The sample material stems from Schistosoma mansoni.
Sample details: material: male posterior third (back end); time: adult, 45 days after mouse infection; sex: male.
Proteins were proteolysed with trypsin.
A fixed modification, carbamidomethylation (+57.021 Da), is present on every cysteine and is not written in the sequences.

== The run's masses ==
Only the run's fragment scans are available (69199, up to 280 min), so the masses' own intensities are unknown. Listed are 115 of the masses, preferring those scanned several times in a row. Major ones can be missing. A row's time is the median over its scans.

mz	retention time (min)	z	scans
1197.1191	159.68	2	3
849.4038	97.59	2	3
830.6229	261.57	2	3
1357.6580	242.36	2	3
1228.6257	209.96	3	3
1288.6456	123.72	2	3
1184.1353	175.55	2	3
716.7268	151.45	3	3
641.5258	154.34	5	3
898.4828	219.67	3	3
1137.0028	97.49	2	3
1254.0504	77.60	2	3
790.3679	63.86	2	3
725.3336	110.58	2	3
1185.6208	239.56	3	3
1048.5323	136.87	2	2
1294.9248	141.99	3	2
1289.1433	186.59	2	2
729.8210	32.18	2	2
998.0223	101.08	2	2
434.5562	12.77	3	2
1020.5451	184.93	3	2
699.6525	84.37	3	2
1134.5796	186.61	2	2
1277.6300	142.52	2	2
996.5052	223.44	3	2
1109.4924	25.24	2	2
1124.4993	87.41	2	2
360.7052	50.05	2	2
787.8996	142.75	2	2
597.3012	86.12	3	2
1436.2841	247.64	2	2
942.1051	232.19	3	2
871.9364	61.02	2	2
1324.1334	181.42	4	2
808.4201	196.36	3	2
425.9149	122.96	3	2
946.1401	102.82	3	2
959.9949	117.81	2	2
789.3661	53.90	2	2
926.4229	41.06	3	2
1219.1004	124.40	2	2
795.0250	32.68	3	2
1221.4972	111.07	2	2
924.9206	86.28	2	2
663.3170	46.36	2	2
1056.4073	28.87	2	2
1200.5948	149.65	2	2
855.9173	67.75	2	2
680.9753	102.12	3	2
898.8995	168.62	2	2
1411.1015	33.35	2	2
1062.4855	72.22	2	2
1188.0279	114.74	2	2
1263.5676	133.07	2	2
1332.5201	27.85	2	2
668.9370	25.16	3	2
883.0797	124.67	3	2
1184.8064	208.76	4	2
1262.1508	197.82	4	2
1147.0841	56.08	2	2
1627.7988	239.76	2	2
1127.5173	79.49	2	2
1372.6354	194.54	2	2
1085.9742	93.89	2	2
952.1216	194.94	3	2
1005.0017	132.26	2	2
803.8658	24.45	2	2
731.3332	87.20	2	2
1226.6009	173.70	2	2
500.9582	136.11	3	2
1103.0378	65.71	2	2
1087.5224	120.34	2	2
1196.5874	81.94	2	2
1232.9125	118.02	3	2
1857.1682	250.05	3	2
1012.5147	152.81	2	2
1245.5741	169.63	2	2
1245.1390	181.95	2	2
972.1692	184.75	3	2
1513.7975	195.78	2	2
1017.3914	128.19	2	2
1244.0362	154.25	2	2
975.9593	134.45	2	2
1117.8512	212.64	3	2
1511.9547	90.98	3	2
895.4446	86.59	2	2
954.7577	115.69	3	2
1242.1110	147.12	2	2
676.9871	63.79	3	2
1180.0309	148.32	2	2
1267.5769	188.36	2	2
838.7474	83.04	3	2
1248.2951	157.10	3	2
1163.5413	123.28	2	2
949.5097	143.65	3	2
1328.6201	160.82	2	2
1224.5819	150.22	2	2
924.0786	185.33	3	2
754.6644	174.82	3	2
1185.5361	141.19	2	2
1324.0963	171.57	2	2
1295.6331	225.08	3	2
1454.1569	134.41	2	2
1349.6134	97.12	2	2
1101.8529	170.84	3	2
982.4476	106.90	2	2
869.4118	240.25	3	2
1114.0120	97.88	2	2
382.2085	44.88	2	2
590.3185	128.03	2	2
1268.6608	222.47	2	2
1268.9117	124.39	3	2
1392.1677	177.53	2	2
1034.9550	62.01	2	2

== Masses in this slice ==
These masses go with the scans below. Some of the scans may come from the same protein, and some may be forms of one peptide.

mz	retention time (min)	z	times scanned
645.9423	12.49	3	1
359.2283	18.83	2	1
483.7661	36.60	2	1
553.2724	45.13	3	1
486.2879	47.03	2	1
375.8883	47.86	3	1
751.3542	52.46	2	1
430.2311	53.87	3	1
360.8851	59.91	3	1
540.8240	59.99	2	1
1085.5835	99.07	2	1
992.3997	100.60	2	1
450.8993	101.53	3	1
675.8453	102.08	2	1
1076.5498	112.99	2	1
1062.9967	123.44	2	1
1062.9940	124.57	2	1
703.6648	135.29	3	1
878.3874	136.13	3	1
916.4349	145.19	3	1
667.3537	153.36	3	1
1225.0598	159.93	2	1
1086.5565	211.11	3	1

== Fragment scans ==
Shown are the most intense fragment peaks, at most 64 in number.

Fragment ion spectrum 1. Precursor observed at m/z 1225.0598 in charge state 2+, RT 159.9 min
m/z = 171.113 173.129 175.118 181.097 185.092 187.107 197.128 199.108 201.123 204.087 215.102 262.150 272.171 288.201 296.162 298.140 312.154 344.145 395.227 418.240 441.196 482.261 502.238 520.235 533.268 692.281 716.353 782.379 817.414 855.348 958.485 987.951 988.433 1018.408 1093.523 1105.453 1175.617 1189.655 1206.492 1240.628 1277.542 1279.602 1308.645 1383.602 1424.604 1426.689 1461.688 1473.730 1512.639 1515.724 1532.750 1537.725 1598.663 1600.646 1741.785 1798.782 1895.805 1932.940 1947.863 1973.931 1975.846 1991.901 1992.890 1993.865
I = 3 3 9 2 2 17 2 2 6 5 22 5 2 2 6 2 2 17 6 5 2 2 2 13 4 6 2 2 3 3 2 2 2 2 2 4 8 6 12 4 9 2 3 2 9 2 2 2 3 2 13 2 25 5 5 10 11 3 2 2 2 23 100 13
Match: DVEIPPTVSSFATSYYGDEESR - 0.99
Peak identities: y18 (1992.89); y14 (1598.66); b2 (215.10); b3 (344.15); a2 (187.11); y4 (520.24); y10 (1206.49); y17 (1895.81); y16 (1798.78); y1 (175.12); y11 (1277.54); y12 (1424.60); internal-PPTV (395.23); y6 (692.28); internal-TV (201.12); internal-PPT (296.16); y2 (262.15); y9 (1105.45); y7 (855.35); internal-TV-CO (173.13); internal-PT-CO (171.11); internal-PT-H2O (181.10); internal-PT (199.11); y18-NH3 (1975.85); internal-PPTVS (482.26); y18-NH3++ (988.43); y8 (1018.41); y18-H2O++ (987.95)

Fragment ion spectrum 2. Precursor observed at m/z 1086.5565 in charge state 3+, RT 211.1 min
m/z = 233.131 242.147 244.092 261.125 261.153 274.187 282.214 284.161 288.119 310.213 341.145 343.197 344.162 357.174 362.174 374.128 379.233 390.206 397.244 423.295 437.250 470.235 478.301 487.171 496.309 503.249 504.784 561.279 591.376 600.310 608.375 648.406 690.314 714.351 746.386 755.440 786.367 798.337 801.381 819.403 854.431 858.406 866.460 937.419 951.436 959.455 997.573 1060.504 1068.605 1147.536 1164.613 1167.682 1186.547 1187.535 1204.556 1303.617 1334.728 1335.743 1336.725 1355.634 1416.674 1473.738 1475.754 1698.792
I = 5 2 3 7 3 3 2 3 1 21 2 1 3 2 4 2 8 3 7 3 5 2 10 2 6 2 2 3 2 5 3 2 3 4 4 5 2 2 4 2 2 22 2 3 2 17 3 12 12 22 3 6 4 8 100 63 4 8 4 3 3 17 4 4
Match: SVPLVIGQFLEAVDQSTGIVGSTTGSNYYVR - 0.99
Peak identities: y11 (1204.56); y12 (1303.62); y7 (858.41); y10 (1147.54); internal-VPL (310.21); y8 (959.46); y14 (1473.74); y9 (1060.50); b5-H2O (478.30); b4-H2O (379.23); y11-NH3 (1187.54); b4 (397.24); b5 (496.31); y3 (437.25); y4 (600.31); y11-H2O (1186.55); y5 (714.35); y6 (801.38); internal-PLVIGQ (608.38); internal-PLVI (423.30); b3 (284.16); internal-DQ (244.09); y2 (274.19); b7-H2O (648.41); b6-H2O (591.38)

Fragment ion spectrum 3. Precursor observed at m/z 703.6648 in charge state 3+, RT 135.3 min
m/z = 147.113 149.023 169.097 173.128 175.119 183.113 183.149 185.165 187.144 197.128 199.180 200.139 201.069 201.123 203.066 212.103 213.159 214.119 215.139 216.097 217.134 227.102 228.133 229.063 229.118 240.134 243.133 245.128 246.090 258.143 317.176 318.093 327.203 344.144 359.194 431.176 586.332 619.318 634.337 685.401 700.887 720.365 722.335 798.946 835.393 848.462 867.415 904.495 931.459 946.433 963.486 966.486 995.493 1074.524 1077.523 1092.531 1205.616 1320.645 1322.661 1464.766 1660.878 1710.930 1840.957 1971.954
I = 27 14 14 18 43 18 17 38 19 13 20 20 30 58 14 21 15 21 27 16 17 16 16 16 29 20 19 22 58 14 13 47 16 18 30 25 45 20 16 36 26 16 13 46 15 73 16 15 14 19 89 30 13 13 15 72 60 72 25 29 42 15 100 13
Match: MNLSDDIDLEDYVARPDK - 0.99
Peak identities: y8 (963.49); y7 (848.46); y9 (1092.53); y11 (1320.65); y10 (1205.62); b2 (246.09); internal-SDD (318.09); y5 (586.33); y6 (685.40); y3 (359.19); y1 (147.11); internal-LSDD (431.18); internal-DDI (344.14); b2-NH3 (229.06); y9-H2O (1074.52)

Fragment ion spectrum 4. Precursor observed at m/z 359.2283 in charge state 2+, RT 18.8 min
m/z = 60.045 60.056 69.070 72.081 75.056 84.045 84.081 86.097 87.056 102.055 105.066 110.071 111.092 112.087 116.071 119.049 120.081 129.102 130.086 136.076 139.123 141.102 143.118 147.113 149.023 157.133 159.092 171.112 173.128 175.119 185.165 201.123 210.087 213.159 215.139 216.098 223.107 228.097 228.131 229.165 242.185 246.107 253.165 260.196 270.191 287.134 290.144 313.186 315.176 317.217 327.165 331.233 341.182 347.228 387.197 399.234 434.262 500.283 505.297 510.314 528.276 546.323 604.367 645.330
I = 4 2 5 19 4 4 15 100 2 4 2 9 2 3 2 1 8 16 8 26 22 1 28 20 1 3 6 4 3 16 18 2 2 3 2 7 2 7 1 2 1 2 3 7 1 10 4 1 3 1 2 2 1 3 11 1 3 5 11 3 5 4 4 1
Match: IVASSLK - 0.99
Peak identities: imm L/I (86.10); internal-VA-CO (143.12); y1 (147.11); imm V (72.08); a2 (185.17); y1-H2O (129.10); imm K-NH3 (84.08); y5 (505.30); y1-NH3 (130.09); internal-ASS-H2O (228.10); y2 (260.20); internal-VA (171.11); y6 (604.37); imm S (60.05); y4 (434.26); internal-SL-CO (173.13); b2 (213.16); y3 (347.23); internal-ASS (246.11); internal-SL (201.12); y2-H2O (242.19)

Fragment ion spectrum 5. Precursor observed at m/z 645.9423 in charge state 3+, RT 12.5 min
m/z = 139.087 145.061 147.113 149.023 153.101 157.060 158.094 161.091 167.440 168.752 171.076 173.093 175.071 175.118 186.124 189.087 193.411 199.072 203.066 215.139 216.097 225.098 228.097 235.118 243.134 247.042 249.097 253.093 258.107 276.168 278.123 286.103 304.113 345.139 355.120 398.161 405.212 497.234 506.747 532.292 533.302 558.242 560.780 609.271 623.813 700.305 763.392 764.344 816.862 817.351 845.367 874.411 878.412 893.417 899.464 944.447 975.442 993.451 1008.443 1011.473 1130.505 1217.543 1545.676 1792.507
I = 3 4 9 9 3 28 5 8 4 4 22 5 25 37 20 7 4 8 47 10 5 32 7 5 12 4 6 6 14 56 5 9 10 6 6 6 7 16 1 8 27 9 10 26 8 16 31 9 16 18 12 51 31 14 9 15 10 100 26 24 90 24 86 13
Match: SDTSGAEASHDDTEKETR - 0.99
Peak identities: y8 (993.45); y9 (1130.51); y14 (1545.68); y2 (276.17); b2 (203.07); y1 (175.12); internal-SH (225.10); y7 (878.41); y6 (763.39); y4 (533.30); y10++ (609.27); a2 (175.07); y10 (1217.54); internal-TS-H2O (171.08); y12-H2O++ (700.31); y8++ (497.23); y15++ (816.86); internal-GAE (258.11); y8-H2O (975.44); b3 (304.11); b3-H2O (286.10); y14-H2O++ (764.34); internal-TS-CO (161.09); y3 (405.21); internal-TS (189.09); internal-HD (253.09); internal-SGAE (345.14); internal-SGA (216.10); y1-NH3 (158.09); internal-SG (145.06)

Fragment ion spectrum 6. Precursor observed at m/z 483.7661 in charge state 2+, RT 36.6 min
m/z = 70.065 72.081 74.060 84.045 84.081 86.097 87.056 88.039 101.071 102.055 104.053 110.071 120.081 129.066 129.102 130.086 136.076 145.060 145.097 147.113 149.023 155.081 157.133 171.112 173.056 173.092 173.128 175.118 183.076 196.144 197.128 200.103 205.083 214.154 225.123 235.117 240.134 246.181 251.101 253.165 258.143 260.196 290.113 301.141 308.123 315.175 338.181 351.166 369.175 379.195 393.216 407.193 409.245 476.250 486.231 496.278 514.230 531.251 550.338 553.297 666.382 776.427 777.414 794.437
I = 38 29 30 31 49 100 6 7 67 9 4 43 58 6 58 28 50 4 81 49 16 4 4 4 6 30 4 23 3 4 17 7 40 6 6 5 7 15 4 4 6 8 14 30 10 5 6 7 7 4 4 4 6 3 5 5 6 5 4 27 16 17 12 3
Match: TAQLGSYVK - 0.99
Peak identities: imm L/I (86.10); a2 (145.10); imm Q (101.07); y1-H2O (129.10); imm Y (136.08); y1 (147.11); imm K-NH3 (84.08); imm Q-NH3 (84.05); b2 (173.09); a1 (74.06); imm V (72.08); y1-NH3 (130.09); y5 (553.30); y7-H2O (776.43); y6 (666.38); y2 (246.18); internal-GSY-H2O (290.11); y7-NH3 (777.41); internal-GSY (308.12); internal-AQ (200.10); internal-LGS-H2O (240.13); internal-LGS (258.14); y3 (409.25); y4 (496.28); internal-GSYV (407.19); internal-SY (251.10); internal-GS (145.06); b2-H2O (155.08); internal-LG (171.11); y7 (794.44)

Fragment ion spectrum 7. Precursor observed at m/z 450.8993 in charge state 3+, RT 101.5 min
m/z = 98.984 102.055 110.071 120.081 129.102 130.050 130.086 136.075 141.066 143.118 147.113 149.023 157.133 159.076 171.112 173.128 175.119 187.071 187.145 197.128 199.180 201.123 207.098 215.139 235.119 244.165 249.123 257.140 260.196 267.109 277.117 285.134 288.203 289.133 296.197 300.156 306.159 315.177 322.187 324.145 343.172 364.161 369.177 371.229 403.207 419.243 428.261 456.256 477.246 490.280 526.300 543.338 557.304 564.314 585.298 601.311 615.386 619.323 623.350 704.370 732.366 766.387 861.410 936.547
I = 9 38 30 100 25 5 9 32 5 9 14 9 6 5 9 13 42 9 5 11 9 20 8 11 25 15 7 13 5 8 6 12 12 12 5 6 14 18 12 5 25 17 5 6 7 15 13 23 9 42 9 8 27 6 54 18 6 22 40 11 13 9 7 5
Match: RGELEFEALMR - 0.99
Peak identities: imm F (120.08); b5 (585.30); y4 (490.28); y1 (175.12); imm E (102.06); a5 (557.30); b3 (343.17); b4 (456.26); y5 (619.32); a3 (315.18); y5-H2O (601.31); y3 (419.24); y2 (306.16); a4 (428.26); b6 (732.37); y2-NH3 (289.13); a6 (704.37); internal-GE (187.07); y6 (766.39); b7 (861.41); internal-EF-CO (249.12); internal-EF (277.12); internal-GE-CO (159.08)
Probably co-isolated: LGELSIIPHEIK (3+), giving y1 (147.11); b2 (171.11); y2 (260.20); b3 (300.16); y4 (526.30); y5 (623.35); y8 (936.55)

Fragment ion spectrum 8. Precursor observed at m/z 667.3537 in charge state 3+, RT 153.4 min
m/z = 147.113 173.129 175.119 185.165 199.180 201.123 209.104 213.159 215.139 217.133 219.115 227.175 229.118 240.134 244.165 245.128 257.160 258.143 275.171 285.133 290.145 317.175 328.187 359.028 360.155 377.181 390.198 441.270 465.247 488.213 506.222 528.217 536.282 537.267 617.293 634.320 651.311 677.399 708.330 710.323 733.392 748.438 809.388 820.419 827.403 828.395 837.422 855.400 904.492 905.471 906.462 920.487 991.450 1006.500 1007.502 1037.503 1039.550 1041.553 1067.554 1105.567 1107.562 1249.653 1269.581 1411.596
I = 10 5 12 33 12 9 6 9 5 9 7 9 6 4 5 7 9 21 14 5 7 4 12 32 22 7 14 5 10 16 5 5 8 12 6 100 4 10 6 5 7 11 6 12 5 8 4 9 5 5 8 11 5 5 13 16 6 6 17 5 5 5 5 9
Match: VIDLVHAN[+0.9840]GFISVPFDQK - 0.95
Peak identities: y5 (634.32); a2 (185.17); internal-PFD (360.16); y2-NH3 (258.14); b10 (1067.55); internal-PFDQ (488.21); y3 (390.20); y2 (275.17); y4 (537.27); b3 (328.19); y7 (820.42); b9 (920.49); b7 (748.44); internal-DLVH (465.25); y1 (147.11); b6 (677.40); internal-PF-CO (217.13); y2-H2O (257.16); b2 (213.16); internal-IS (201.12); y6 (733.39); internal-PF (245.13); y5-NH3 (617.29); internal-HA (209.10); internal-ID (229.12); internal-IS-CO (173.13); b4 (441.27); b12-H2O (1249.65)

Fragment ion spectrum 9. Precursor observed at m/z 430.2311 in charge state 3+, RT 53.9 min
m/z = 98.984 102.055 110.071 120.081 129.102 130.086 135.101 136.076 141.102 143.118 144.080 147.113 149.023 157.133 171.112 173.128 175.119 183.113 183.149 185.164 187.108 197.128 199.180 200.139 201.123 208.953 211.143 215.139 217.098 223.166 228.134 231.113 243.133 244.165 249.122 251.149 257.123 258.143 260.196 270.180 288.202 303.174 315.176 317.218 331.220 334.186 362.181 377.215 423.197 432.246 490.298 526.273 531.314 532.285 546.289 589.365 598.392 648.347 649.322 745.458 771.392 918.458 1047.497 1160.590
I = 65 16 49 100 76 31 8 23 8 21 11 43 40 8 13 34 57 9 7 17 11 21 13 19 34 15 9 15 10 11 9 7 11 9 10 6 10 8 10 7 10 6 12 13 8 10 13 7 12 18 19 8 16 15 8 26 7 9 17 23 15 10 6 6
Match: KIEFPMPDRR - 0.99
Peak identities: imm F (120.08); y1 (175.12); imm E (102.06); y6 (771.39); y7 (918.46); y4-NH3 (526.27); y2 (331.22); y8 (1047.50); y9 (1160.59)
Probably co-isolated: LGVVLTTR (2+), giving b2 (171.11); b3 (270.18); y3 (377.22); y4 (490.30); y5 (589.37); y7 (745.46)

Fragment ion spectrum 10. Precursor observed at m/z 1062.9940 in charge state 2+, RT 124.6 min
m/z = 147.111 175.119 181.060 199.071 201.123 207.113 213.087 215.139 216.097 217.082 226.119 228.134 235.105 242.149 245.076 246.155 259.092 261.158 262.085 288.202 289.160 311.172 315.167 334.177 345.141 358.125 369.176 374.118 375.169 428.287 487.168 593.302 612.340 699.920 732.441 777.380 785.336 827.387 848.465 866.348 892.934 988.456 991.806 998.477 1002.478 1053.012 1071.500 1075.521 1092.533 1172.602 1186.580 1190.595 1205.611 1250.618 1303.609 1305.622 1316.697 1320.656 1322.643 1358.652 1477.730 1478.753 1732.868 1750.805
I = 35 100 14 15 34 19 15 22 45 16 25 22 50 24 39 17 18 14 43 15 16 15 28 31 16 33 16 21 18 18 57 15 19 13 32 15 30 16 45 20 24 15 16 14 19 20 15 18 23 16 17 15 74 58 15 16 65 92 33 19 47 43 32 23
Compared with scan 3, the neutral mass is about 16.00 Da heavier. The peaks in common include that scan's y1, y7, y9, y10 and y11. Shifted by that mass: scan 3's b2 to 262.09.
Match: M[+15.9949]NLSDDIDLEDYVARPDK - 0.90
Peak identities: y11 (1320.66); y10 (1205.61); y7 (848.47); b2 (262.09); y1 (147.11); internal-YVA (334.18); internal-NLS (315.17); y15 (1750.81); y9 (1092.53); b3 (375.17); y9-NH3 (1075.52); b3-CH4SO (311.17); y11-NH3 (1303.61)

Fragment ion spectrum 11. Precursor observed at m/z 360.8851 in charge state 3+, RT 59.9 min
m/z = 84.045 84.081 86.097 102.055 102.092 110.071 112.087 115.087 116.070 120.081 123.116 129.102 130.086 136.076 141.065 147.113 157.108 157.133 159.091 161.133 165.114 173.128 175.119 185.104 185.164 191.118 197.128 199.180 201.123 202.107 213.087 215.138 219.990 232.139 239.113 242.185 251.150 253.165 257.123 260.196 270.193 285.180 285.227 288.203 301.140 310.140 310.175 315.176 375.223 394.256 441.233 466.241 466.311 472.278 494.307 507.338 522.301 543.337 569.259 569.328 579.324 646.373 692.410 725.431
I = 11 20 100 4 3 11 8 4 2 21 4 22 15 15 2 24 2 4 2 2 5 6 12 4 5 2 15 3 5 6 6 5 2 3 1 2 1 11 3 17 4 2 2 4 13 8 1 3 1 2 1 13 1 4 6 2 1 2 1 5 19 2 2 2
Match: ELLRPPDIK - 0.99
Peak identities: imm L/I (86.10); y1 (147.11); y1-H2O (129.10); imm K-NH3 (84.08); y2 (260.20); y1-NH3 (130.09); internal-RPPD (466.24); imm E-H2O (84.05); internal-PPD (310.14); imm R-NH3 (112.09); b4-H2O (494.31); a2 (215.14); y5 (569.33); a1 (102.06); y4 (472.28); y6 (725.43); y2-H2O (242.19); y3 (375.22)

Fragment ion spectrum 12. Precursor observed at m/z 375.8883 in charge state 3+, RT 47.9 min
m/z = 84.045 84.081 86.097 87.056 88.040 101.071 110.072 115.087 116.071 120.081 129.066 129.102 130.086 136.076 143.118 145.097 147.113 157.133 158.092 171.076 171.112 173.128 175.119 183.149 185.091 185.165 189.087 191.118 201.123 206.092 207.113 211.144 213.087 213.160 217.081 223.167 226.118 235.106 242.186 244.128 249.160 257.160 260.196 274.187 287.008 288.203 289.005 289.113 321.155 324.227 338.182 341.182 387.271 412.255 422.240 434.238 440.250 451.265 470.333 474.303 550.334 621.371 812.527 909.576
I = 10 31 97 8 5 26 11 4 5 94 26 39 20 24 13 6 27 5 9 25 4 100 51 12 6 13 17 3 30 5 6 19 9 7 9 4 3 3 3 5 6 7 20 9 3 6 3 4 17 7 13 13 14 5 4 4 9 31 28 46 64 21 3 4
Match: TDPDKVPLLK - 0.99
Peak identities: imm L/I (86.10); y1-H2O (129.10); imm K-NH3 (84.08); y4 (470.33); y1 (147.11); y2 (260.20); y1-NH3 (130.09); a2 (189.09); b2 (217.08); imm D (88.04); y8 (909.58); y2-H2O (242.19); y7 (812.53)

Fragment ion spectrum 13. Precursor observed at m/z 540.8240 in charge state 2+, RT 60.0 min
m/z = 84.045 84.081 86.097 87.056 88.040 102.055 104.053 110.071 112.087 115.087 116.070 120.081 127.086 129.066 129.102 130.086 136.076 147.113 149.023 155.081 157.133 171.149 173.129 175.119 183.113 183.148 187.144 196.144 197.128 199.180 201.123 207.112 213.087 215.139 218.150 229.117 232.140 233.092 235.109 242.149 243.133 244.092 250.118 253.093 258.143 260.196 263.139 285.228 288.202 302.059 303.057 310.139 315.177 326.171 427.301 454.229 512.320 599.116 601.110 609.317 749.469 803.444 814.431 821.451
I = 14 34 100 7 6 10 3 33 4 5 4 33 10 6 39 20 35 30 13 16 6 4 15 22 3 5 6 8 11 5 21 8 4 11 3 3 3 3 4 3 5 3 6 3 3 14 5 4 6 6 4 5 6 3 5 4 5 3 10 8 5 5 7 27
Match: ELLRPPDIK - 0.98
Peak identities: imm L/I (86.10); y1-H2O (129.10); imm K-NH3 (84.08); y1 (147.11); b7 (821.45); y1-NH3 (130.09); imm E-H2O (84.05); y2 (260.20); a2 (215.14); a1 (102.06); imm D (88.04); internal-PPD (310.14); b7-H2O (803.44); b2 (243.13); b4 (512.32); imm R-NH3 (112.09); internal-PDI (326.17)

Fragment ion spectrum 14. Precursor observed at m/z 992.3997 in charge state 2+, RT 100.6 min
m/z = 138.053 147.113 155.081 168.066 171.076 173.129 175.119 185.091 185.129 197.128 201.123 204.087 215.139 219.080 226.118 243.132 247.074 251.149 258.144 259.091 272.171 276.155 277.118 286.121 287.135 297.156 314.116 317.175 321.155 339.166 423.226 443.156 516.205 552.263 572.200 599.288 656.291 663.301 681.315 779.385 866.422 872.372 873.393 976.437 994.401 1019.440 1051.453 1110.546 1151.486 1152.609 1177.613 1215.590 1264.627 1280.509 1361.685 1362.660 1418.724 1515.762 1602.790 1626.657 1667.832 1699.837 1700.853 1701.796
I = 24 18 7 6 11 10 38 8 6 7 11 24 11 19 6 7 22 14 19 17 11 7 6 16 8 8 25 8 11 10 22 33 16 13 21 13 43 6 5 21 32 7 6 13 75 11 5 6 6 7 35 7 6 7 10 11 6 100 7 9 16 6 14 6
Match: DMITEDEMFTDSHCPR - 0.90
Peak identities: y5 (656.29); y1 (175.12); b2 (247.07); a2 (219.08); y2 (272.17); y8 (1019.44); y7 (872.37)

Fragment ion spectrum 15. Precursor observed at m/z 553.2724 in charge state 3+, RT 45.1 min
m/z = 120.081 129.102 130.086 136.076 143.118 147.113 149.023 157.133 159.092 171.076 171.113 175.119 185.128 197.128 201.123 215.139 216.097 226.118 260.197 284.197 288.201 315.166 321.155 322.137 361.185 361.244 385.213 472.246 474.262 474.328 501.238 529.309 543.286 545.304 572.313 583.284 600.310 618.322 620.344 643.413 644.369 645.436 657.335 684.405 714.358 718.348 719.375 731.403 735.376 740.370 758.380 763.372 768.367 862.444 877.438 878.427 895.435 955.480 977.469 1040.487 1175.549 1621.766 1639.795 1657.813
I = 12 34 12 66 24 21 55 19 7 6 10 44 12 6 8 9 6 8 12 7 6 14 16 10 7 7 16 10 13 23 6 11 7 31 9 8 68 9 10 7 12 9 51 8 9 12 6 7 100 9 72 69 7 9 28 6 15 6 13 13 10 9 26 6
Match: RLDSAGYHTGYVYR - 0.99
Peak identities: a7 (735.38); y6 (758.38); b7 (763.37); b6 (600.31); imm Y (136.08); y5 (657.34); y1 (175.12); y7-H2O (877.44); b3 (385.21); y2-NH3 (321.16); y7 (895.44); b10-H2O (1040.49); b4 (472.25); internal-TGY (322.14); y6-H2O (740.37); a6 (572.31); b6-NH3 (583.28); b5 (543.29); y7-NH3 (878.43); internal-SAG (216.10); b9++ (501.24)

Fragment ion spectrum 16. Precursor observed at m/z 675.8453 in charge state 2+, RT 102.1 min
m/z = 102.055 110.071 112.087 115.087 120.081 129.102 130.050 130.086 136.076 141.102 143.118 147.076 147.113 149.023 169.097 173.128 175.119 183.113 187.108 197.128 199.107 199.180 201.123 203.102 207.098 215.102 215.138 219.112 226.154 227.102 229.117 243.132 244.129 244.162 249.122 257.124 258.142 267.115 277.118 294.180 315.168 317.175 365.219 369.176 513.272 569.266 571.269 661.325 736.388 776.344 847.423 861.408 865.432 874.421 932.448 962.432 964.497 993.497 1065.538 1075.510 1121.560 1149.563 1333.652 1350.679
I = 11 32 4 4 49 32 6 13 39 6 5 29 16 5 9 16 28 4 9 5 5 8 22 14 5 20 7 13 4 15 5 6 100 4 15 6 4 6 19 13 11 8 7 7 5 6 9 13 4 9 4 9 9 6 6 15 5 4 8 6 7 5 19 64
Match: VDATVEEELAFK - 0.90
Peak identities: prec (1350.68); imm F (120.08); y1-H2O (129.10); b2 (215.10); y1 (147.11); y1-NH3 (130.09); y2 (294.18); imm E (102.06); y7 (865.43); a2 (187.11); y9 (1065.54); b4-H2O (369.18); y3 (365.22); y8 (964.50); a3 (258.14); y7-H2O (847.42); y6 (736.39)

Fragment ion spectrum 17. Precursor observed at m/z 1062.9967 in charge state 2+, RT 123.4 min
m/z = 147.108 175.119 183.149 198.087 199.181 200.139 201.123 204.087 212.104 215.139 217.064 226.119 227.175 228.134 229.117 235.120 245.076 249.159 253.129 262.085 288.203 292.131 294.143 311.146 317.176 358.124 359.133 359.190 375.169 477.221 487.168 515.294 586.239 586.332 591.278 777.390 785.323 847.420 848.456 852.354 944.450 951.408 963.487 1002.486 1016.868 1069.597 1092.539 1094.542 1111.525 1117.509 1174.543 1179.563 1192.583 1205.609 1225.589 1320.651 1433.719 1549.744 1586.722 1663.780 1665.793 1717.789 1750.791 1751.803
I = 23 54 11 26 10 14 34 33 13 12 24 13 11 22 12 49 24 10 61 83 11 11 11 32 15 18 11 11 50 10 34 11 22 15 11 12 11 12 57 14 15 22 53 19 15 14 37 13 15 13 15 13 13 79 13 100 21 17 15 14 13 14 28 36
The same precursor as scan 10. The peaks in common include scan 10's b2, b3, y7, y9, y10, y11 and y15.
Match: M[+15.9949]NLSDDIDLEDYVARPDK - 0.90
Peak identities: y11 (1320.65); b2 (262.09); y10 (1205.61); y7 (848.46); y8 (963.49); b3 (375.17); y9 (1092.54); y15 M+1 (1751.80); y15 (1750.79); b2-CH4SO (198.09); y12 (1433.72); y5 (586.33); y14 (1663.78); y4 (515.29); y3 (359.19)

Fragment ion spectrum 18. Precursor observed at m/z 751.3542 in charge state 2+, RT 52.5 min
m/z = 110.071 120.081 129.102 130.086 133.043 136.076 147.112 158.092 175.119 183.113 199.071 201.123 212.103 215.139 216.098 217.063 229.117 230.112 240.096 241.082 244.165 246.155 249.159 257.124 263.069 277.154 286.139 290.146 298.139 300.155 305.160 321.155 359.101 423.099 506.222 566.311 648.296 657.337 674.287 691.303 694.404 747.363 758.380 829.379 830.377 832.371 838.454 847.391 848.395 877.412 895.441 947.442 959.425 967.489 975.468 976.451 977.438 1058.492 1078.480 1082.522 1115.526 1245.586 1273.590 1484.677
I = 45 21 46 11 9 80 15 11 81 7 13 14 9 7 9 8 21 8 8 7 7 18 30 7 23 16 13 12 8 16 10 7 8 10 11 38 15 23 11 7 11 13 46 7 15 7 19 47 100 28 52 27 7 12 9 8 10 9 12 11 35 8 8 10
Compared with scan 15, this peptide measures about 156.10 Da lighter. Recurring here: that scan's y1, y5, y6 and y7. Moved by the same mass: that scan's b3 to 229.12 (b2 here).
Match: LDSAGYHTGYVYR - 0.99
Peak identities: y1 (175.12); imm Y (136.08); y7 (895.44); y6 (758.38); imm H (110.07); y9 (1115.53); y5 (657.34); b2 (229.12); a2 (201.12); y1-NH3 (158.09); y8 (1058.49); internal-SAG (216.10); b3-H2O (298.14); y11 (1273.59); y2-NH3 (321.16)

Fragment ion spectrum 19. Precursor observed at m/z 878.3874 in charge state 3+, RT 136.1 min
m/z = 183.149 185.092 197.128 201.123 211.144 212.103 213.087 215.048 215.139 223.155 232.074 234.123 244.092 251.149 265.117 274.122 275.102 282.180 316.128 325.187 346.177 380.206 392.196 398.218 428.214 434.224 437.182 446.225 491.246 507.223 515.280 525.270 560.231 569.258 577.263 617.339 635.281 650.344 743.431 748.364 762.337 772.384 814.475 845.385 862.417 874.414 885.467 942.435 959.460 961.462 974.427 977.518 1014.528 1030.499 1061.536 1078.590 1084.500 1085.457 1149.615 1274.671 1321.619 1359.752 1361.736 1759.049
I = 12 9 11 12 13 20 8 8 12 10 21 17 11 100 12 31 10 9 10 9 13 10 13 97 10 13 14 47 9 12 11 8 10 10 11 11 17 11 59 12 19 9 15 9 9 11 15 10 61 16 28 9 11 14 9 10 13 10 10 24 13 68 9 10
Match: no reliable match

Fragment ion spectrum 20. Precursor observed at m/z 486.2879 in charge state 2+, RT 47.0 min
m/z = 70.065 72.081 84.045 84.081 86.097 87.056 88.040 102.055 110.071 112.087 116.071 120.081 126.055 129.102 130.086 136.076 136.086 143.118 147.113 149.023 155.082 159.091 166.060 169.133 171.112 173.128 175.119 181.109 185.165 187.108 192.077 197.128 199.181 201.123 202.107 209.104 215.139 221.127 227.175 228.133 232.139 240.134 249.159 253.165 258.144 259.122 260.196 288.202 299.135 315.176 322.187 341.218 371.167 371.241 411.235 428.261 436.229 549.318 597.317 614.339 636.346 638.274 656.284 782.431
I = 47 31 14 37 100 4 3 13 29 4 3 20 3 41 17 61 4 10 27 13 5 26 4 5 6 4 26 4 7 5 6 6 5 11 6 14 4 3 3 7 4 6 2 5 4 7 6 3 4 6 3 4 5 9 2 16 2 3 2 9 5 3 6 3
Match: AHLNLYLK - 0.99
Peak identities: imm L/I (86.10); imm Y (136.08); y1-H2O (129.10); imm K-NH3 (84.08); imm H (110.07); y1 (147.11); y1-NH3 (130.09); b2 (209.10); y2 (260.20); a2 (181.11); imm N (87.06); internal-LNL (341.22); b3 (322.19); b5 (549.32); b4 (436.23)
Probably co-isolated: ESAEKEPAWGPVR (3+), giving y1 (175.12); y3 (371.24); y4 (428.26); y5 (614.34); y7 (782.43)

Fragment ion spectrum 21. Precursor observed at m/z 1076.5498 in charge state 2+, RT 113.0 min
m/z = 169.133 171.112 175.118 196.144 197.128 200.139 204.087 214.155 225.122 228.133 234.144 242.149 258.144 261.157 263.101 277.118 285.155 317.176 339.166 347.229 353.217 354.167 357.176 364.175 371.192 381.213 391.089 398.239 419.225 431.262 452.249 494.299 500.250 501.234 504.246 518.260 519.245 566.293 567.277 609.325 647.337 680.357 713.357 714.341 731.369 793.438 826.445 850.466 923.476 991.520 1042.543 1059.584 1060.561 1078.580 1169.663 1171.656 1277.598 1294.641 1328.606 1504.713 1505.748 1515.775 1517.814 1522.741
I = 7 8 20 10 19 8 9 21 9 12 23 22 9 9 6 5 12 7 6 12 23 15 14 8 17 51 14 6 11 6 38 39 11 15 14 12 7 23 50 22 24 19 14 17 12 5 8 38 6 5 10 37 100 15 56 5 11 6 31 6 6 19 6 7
Match: QIEFIQVQENYIKDEQK - 0.90
Peak identities: y5 (647.34); b2 (242.15); a2 (214.16); b3 (371.19); b3-NH3 (354.17); b4-NH3 (501.23); b4 (518.26); y10-NH3 (1277.60); b4-H2O (500.25); b2-NH3 (225.12); y2-NH3 (258.14); y4 (519.25); y12-NH3 (1504.71); y10 (1294.64); b12 (1505.75); y7 (923.48)

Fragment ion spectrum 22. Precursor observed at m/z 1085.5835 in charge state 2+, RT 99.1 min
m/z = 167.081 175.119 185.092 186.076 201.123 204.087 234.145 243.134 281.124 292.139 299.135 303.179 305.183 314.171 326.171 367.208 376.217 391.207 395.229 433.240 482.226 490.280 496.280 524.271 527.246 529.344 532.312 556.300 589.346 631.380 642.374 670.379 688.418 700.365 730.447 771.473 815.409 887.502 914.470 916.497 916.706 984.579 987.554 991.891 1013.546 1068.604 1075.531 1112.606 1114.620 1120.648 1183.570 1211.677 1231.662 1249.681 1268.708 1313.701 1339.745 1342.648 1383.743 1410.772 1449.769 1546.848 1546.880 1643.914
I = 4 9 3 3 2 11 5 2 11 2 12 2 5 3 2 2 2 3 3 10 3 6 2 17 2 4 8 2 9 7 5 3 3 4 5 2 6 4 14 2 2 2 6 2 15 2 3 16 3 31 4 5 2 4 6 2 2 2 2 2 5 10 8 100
Match: LDPSNPPSLEPGHVVVVGAASK - 0.99
Peak identities: y17 (1643.91); y12 (1120.65); internal-PPSLE (524.27); internal-PSN (299.14); internal-PSN-H2O (281.12); y16 (1546.85); y5 (433.24); internal-PGHVVV (589.35); y6 (532.31); y7 (631.38); internal-PGHVV (490.28); y2 (234.15); y8 (730.45); y3 (305.18); y13 (1249.68); internal-PS-H2O (167.08); internal-PS (185.09); internal-PPSL (395.23); internal-PGHV (391.21); internal-LE (243.13); b3 (326.17); b5 (527.25); a2 (201.12); y4 (376.22); internal-PGH (292.14)

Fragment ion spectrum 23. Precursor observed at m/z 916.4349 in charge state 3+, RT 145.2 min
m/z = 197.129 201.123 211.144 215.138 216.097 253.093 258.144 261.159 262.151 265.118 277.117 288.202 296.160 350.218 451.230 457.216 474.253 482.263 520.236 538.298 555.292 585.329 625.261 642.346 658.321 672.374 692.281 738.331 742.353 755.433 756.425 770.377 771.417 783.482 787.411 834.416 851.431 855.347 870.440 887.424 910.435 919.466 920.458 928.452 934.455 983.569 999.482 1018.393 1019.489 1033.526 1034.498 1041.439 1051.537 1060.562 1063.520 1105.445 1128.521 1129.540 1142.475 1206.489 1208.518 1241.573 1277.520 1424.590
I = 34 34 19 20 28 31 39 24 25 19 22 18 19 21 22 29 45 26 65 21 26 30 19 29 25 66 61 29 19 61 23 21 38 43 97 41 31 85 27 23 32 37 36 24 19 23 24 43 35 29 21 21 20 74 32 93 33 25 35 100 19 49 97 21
Against scan 1, the neutral mass is about 298.18 Da heavier. Shared peaks include scan 1's y4, y6, y7, y8, y9, y10, y11 and y12.
Match: GLKDVEIPPTVSSFATSYYGDEESR - 0.90
Peak identities: y10 (1206.49); y11 (1277.52); y9 (1105.45); y7 (855.35); y4 (520.24); y6 (692.28); b7 (755.43); y8 (1018.39); b15++ (771.42); prec-H2O+++ (910.44); b6 (642.35); internal-PPTVS (482.26); y2 (262.15); y12 (1424.59); internal-PPT (296.16)

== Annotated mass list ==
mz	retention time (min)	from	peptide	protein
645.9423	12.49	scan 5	SDTSGAEASHDDTEKETR	Adducin related protein (G4V7X9)
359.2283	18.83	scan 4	IVASSLK	Adducin related protein (G4V7X9)
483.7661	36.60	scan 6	TAQLGSYVK	Adducin related protein (G4V7X9)
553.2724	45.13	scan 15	RLDSAGYHTGYVYR	Adducin related protein (G4V7X9)
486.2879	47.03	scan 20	AHLNLYLK	TCTP
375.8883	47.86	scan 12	TDPDKVPLLK	TCTP
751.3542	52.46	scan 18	LDSAGYHTGYVYR	Adducin related protein (G4V7X9)
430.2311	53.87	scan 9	KIEFPMPDRR	26S proteasome regulatory subunit 6B (G4V9B5)
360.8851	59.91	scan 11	ELLRPPDIK	Adducin related protein (G4V7X9)
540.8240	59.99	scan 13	ELLRPPDIK	Adducin related protein (G4V7X9)
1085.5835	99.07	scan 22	LDPSNPPSLEPGHVVVVGAASK	Adducin related protein (G4V7X9)
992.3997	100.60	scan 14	DMITEDEMFTDSHCPR	TCTP
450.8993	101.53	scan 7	RGELEFEALMR	Adducin related protein (G4V7X9)
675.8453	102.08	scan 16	VDATVEEELAFK	Protein disulfide-isomerase (G4LYC3)
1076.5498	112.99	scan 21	QIEFIQVQENYIKDEQK	26S proteasome regulatory subunit 6B (G4V9B5)
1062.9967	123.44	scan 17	M[+15.9949]NLSDDIDLEDYVARPDK	26S proteasome regulatory subunit 6B (G4V9B5)
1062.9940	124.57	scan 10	M[+15.9949]NLSDDIDLEDYVARPDK	26S proteasome regulatory subunit 6B (G4V9B5)
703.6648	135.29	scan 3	MNLSDDIDLEDYVARPDK	26S proteasome regulatory subunit 6B (G4V9B5)
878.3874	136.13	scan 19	not assigned	-
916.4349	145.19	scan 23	GLKDVEIPPTVSSFATSYYGDEESR	Adducin related protein (G4V7X9)
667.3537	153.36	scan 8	VIDLVHAN[+0.9840]GFISVPFDQK	TCTP
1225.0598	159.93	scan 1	DVEIPPTVSSFATSYYGDEESR	Adducin related protein (G4V7X9)
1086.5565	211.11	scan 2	SVPLVIGQFLEAVDQSTGIVGSTTGSNYYVR	26S proteasome regulatory subunit 6B (G4V9B5)

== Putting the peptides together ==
- Scans 1, 4, 5, 6, 7, 11, 13, 15, 18, 22 and 23: 10 peptides of Adducin related protein (G4V7X9). These scans cover residues 28-36, 64-70, 115-123, 378-402, 451-475, 610-631 and 730-747 of its 779 residues.
- Scans 2, 3, 9, 10, 17 and 21: 4 peptides of 26S proteasome regulatory subunit 6B (G4V9B5). These scans cover residues 47-63, 81-111, 327-336 and 349-366 of its 415 residues.
- Scans 8, 12, 14 and 20: 4 peptides of Translationally-controlled tumor protein homolog (TCTP, Q95WA2). These scans cover residues 6-21, 67-84, 88-95 and 104-113 of its 166 residues.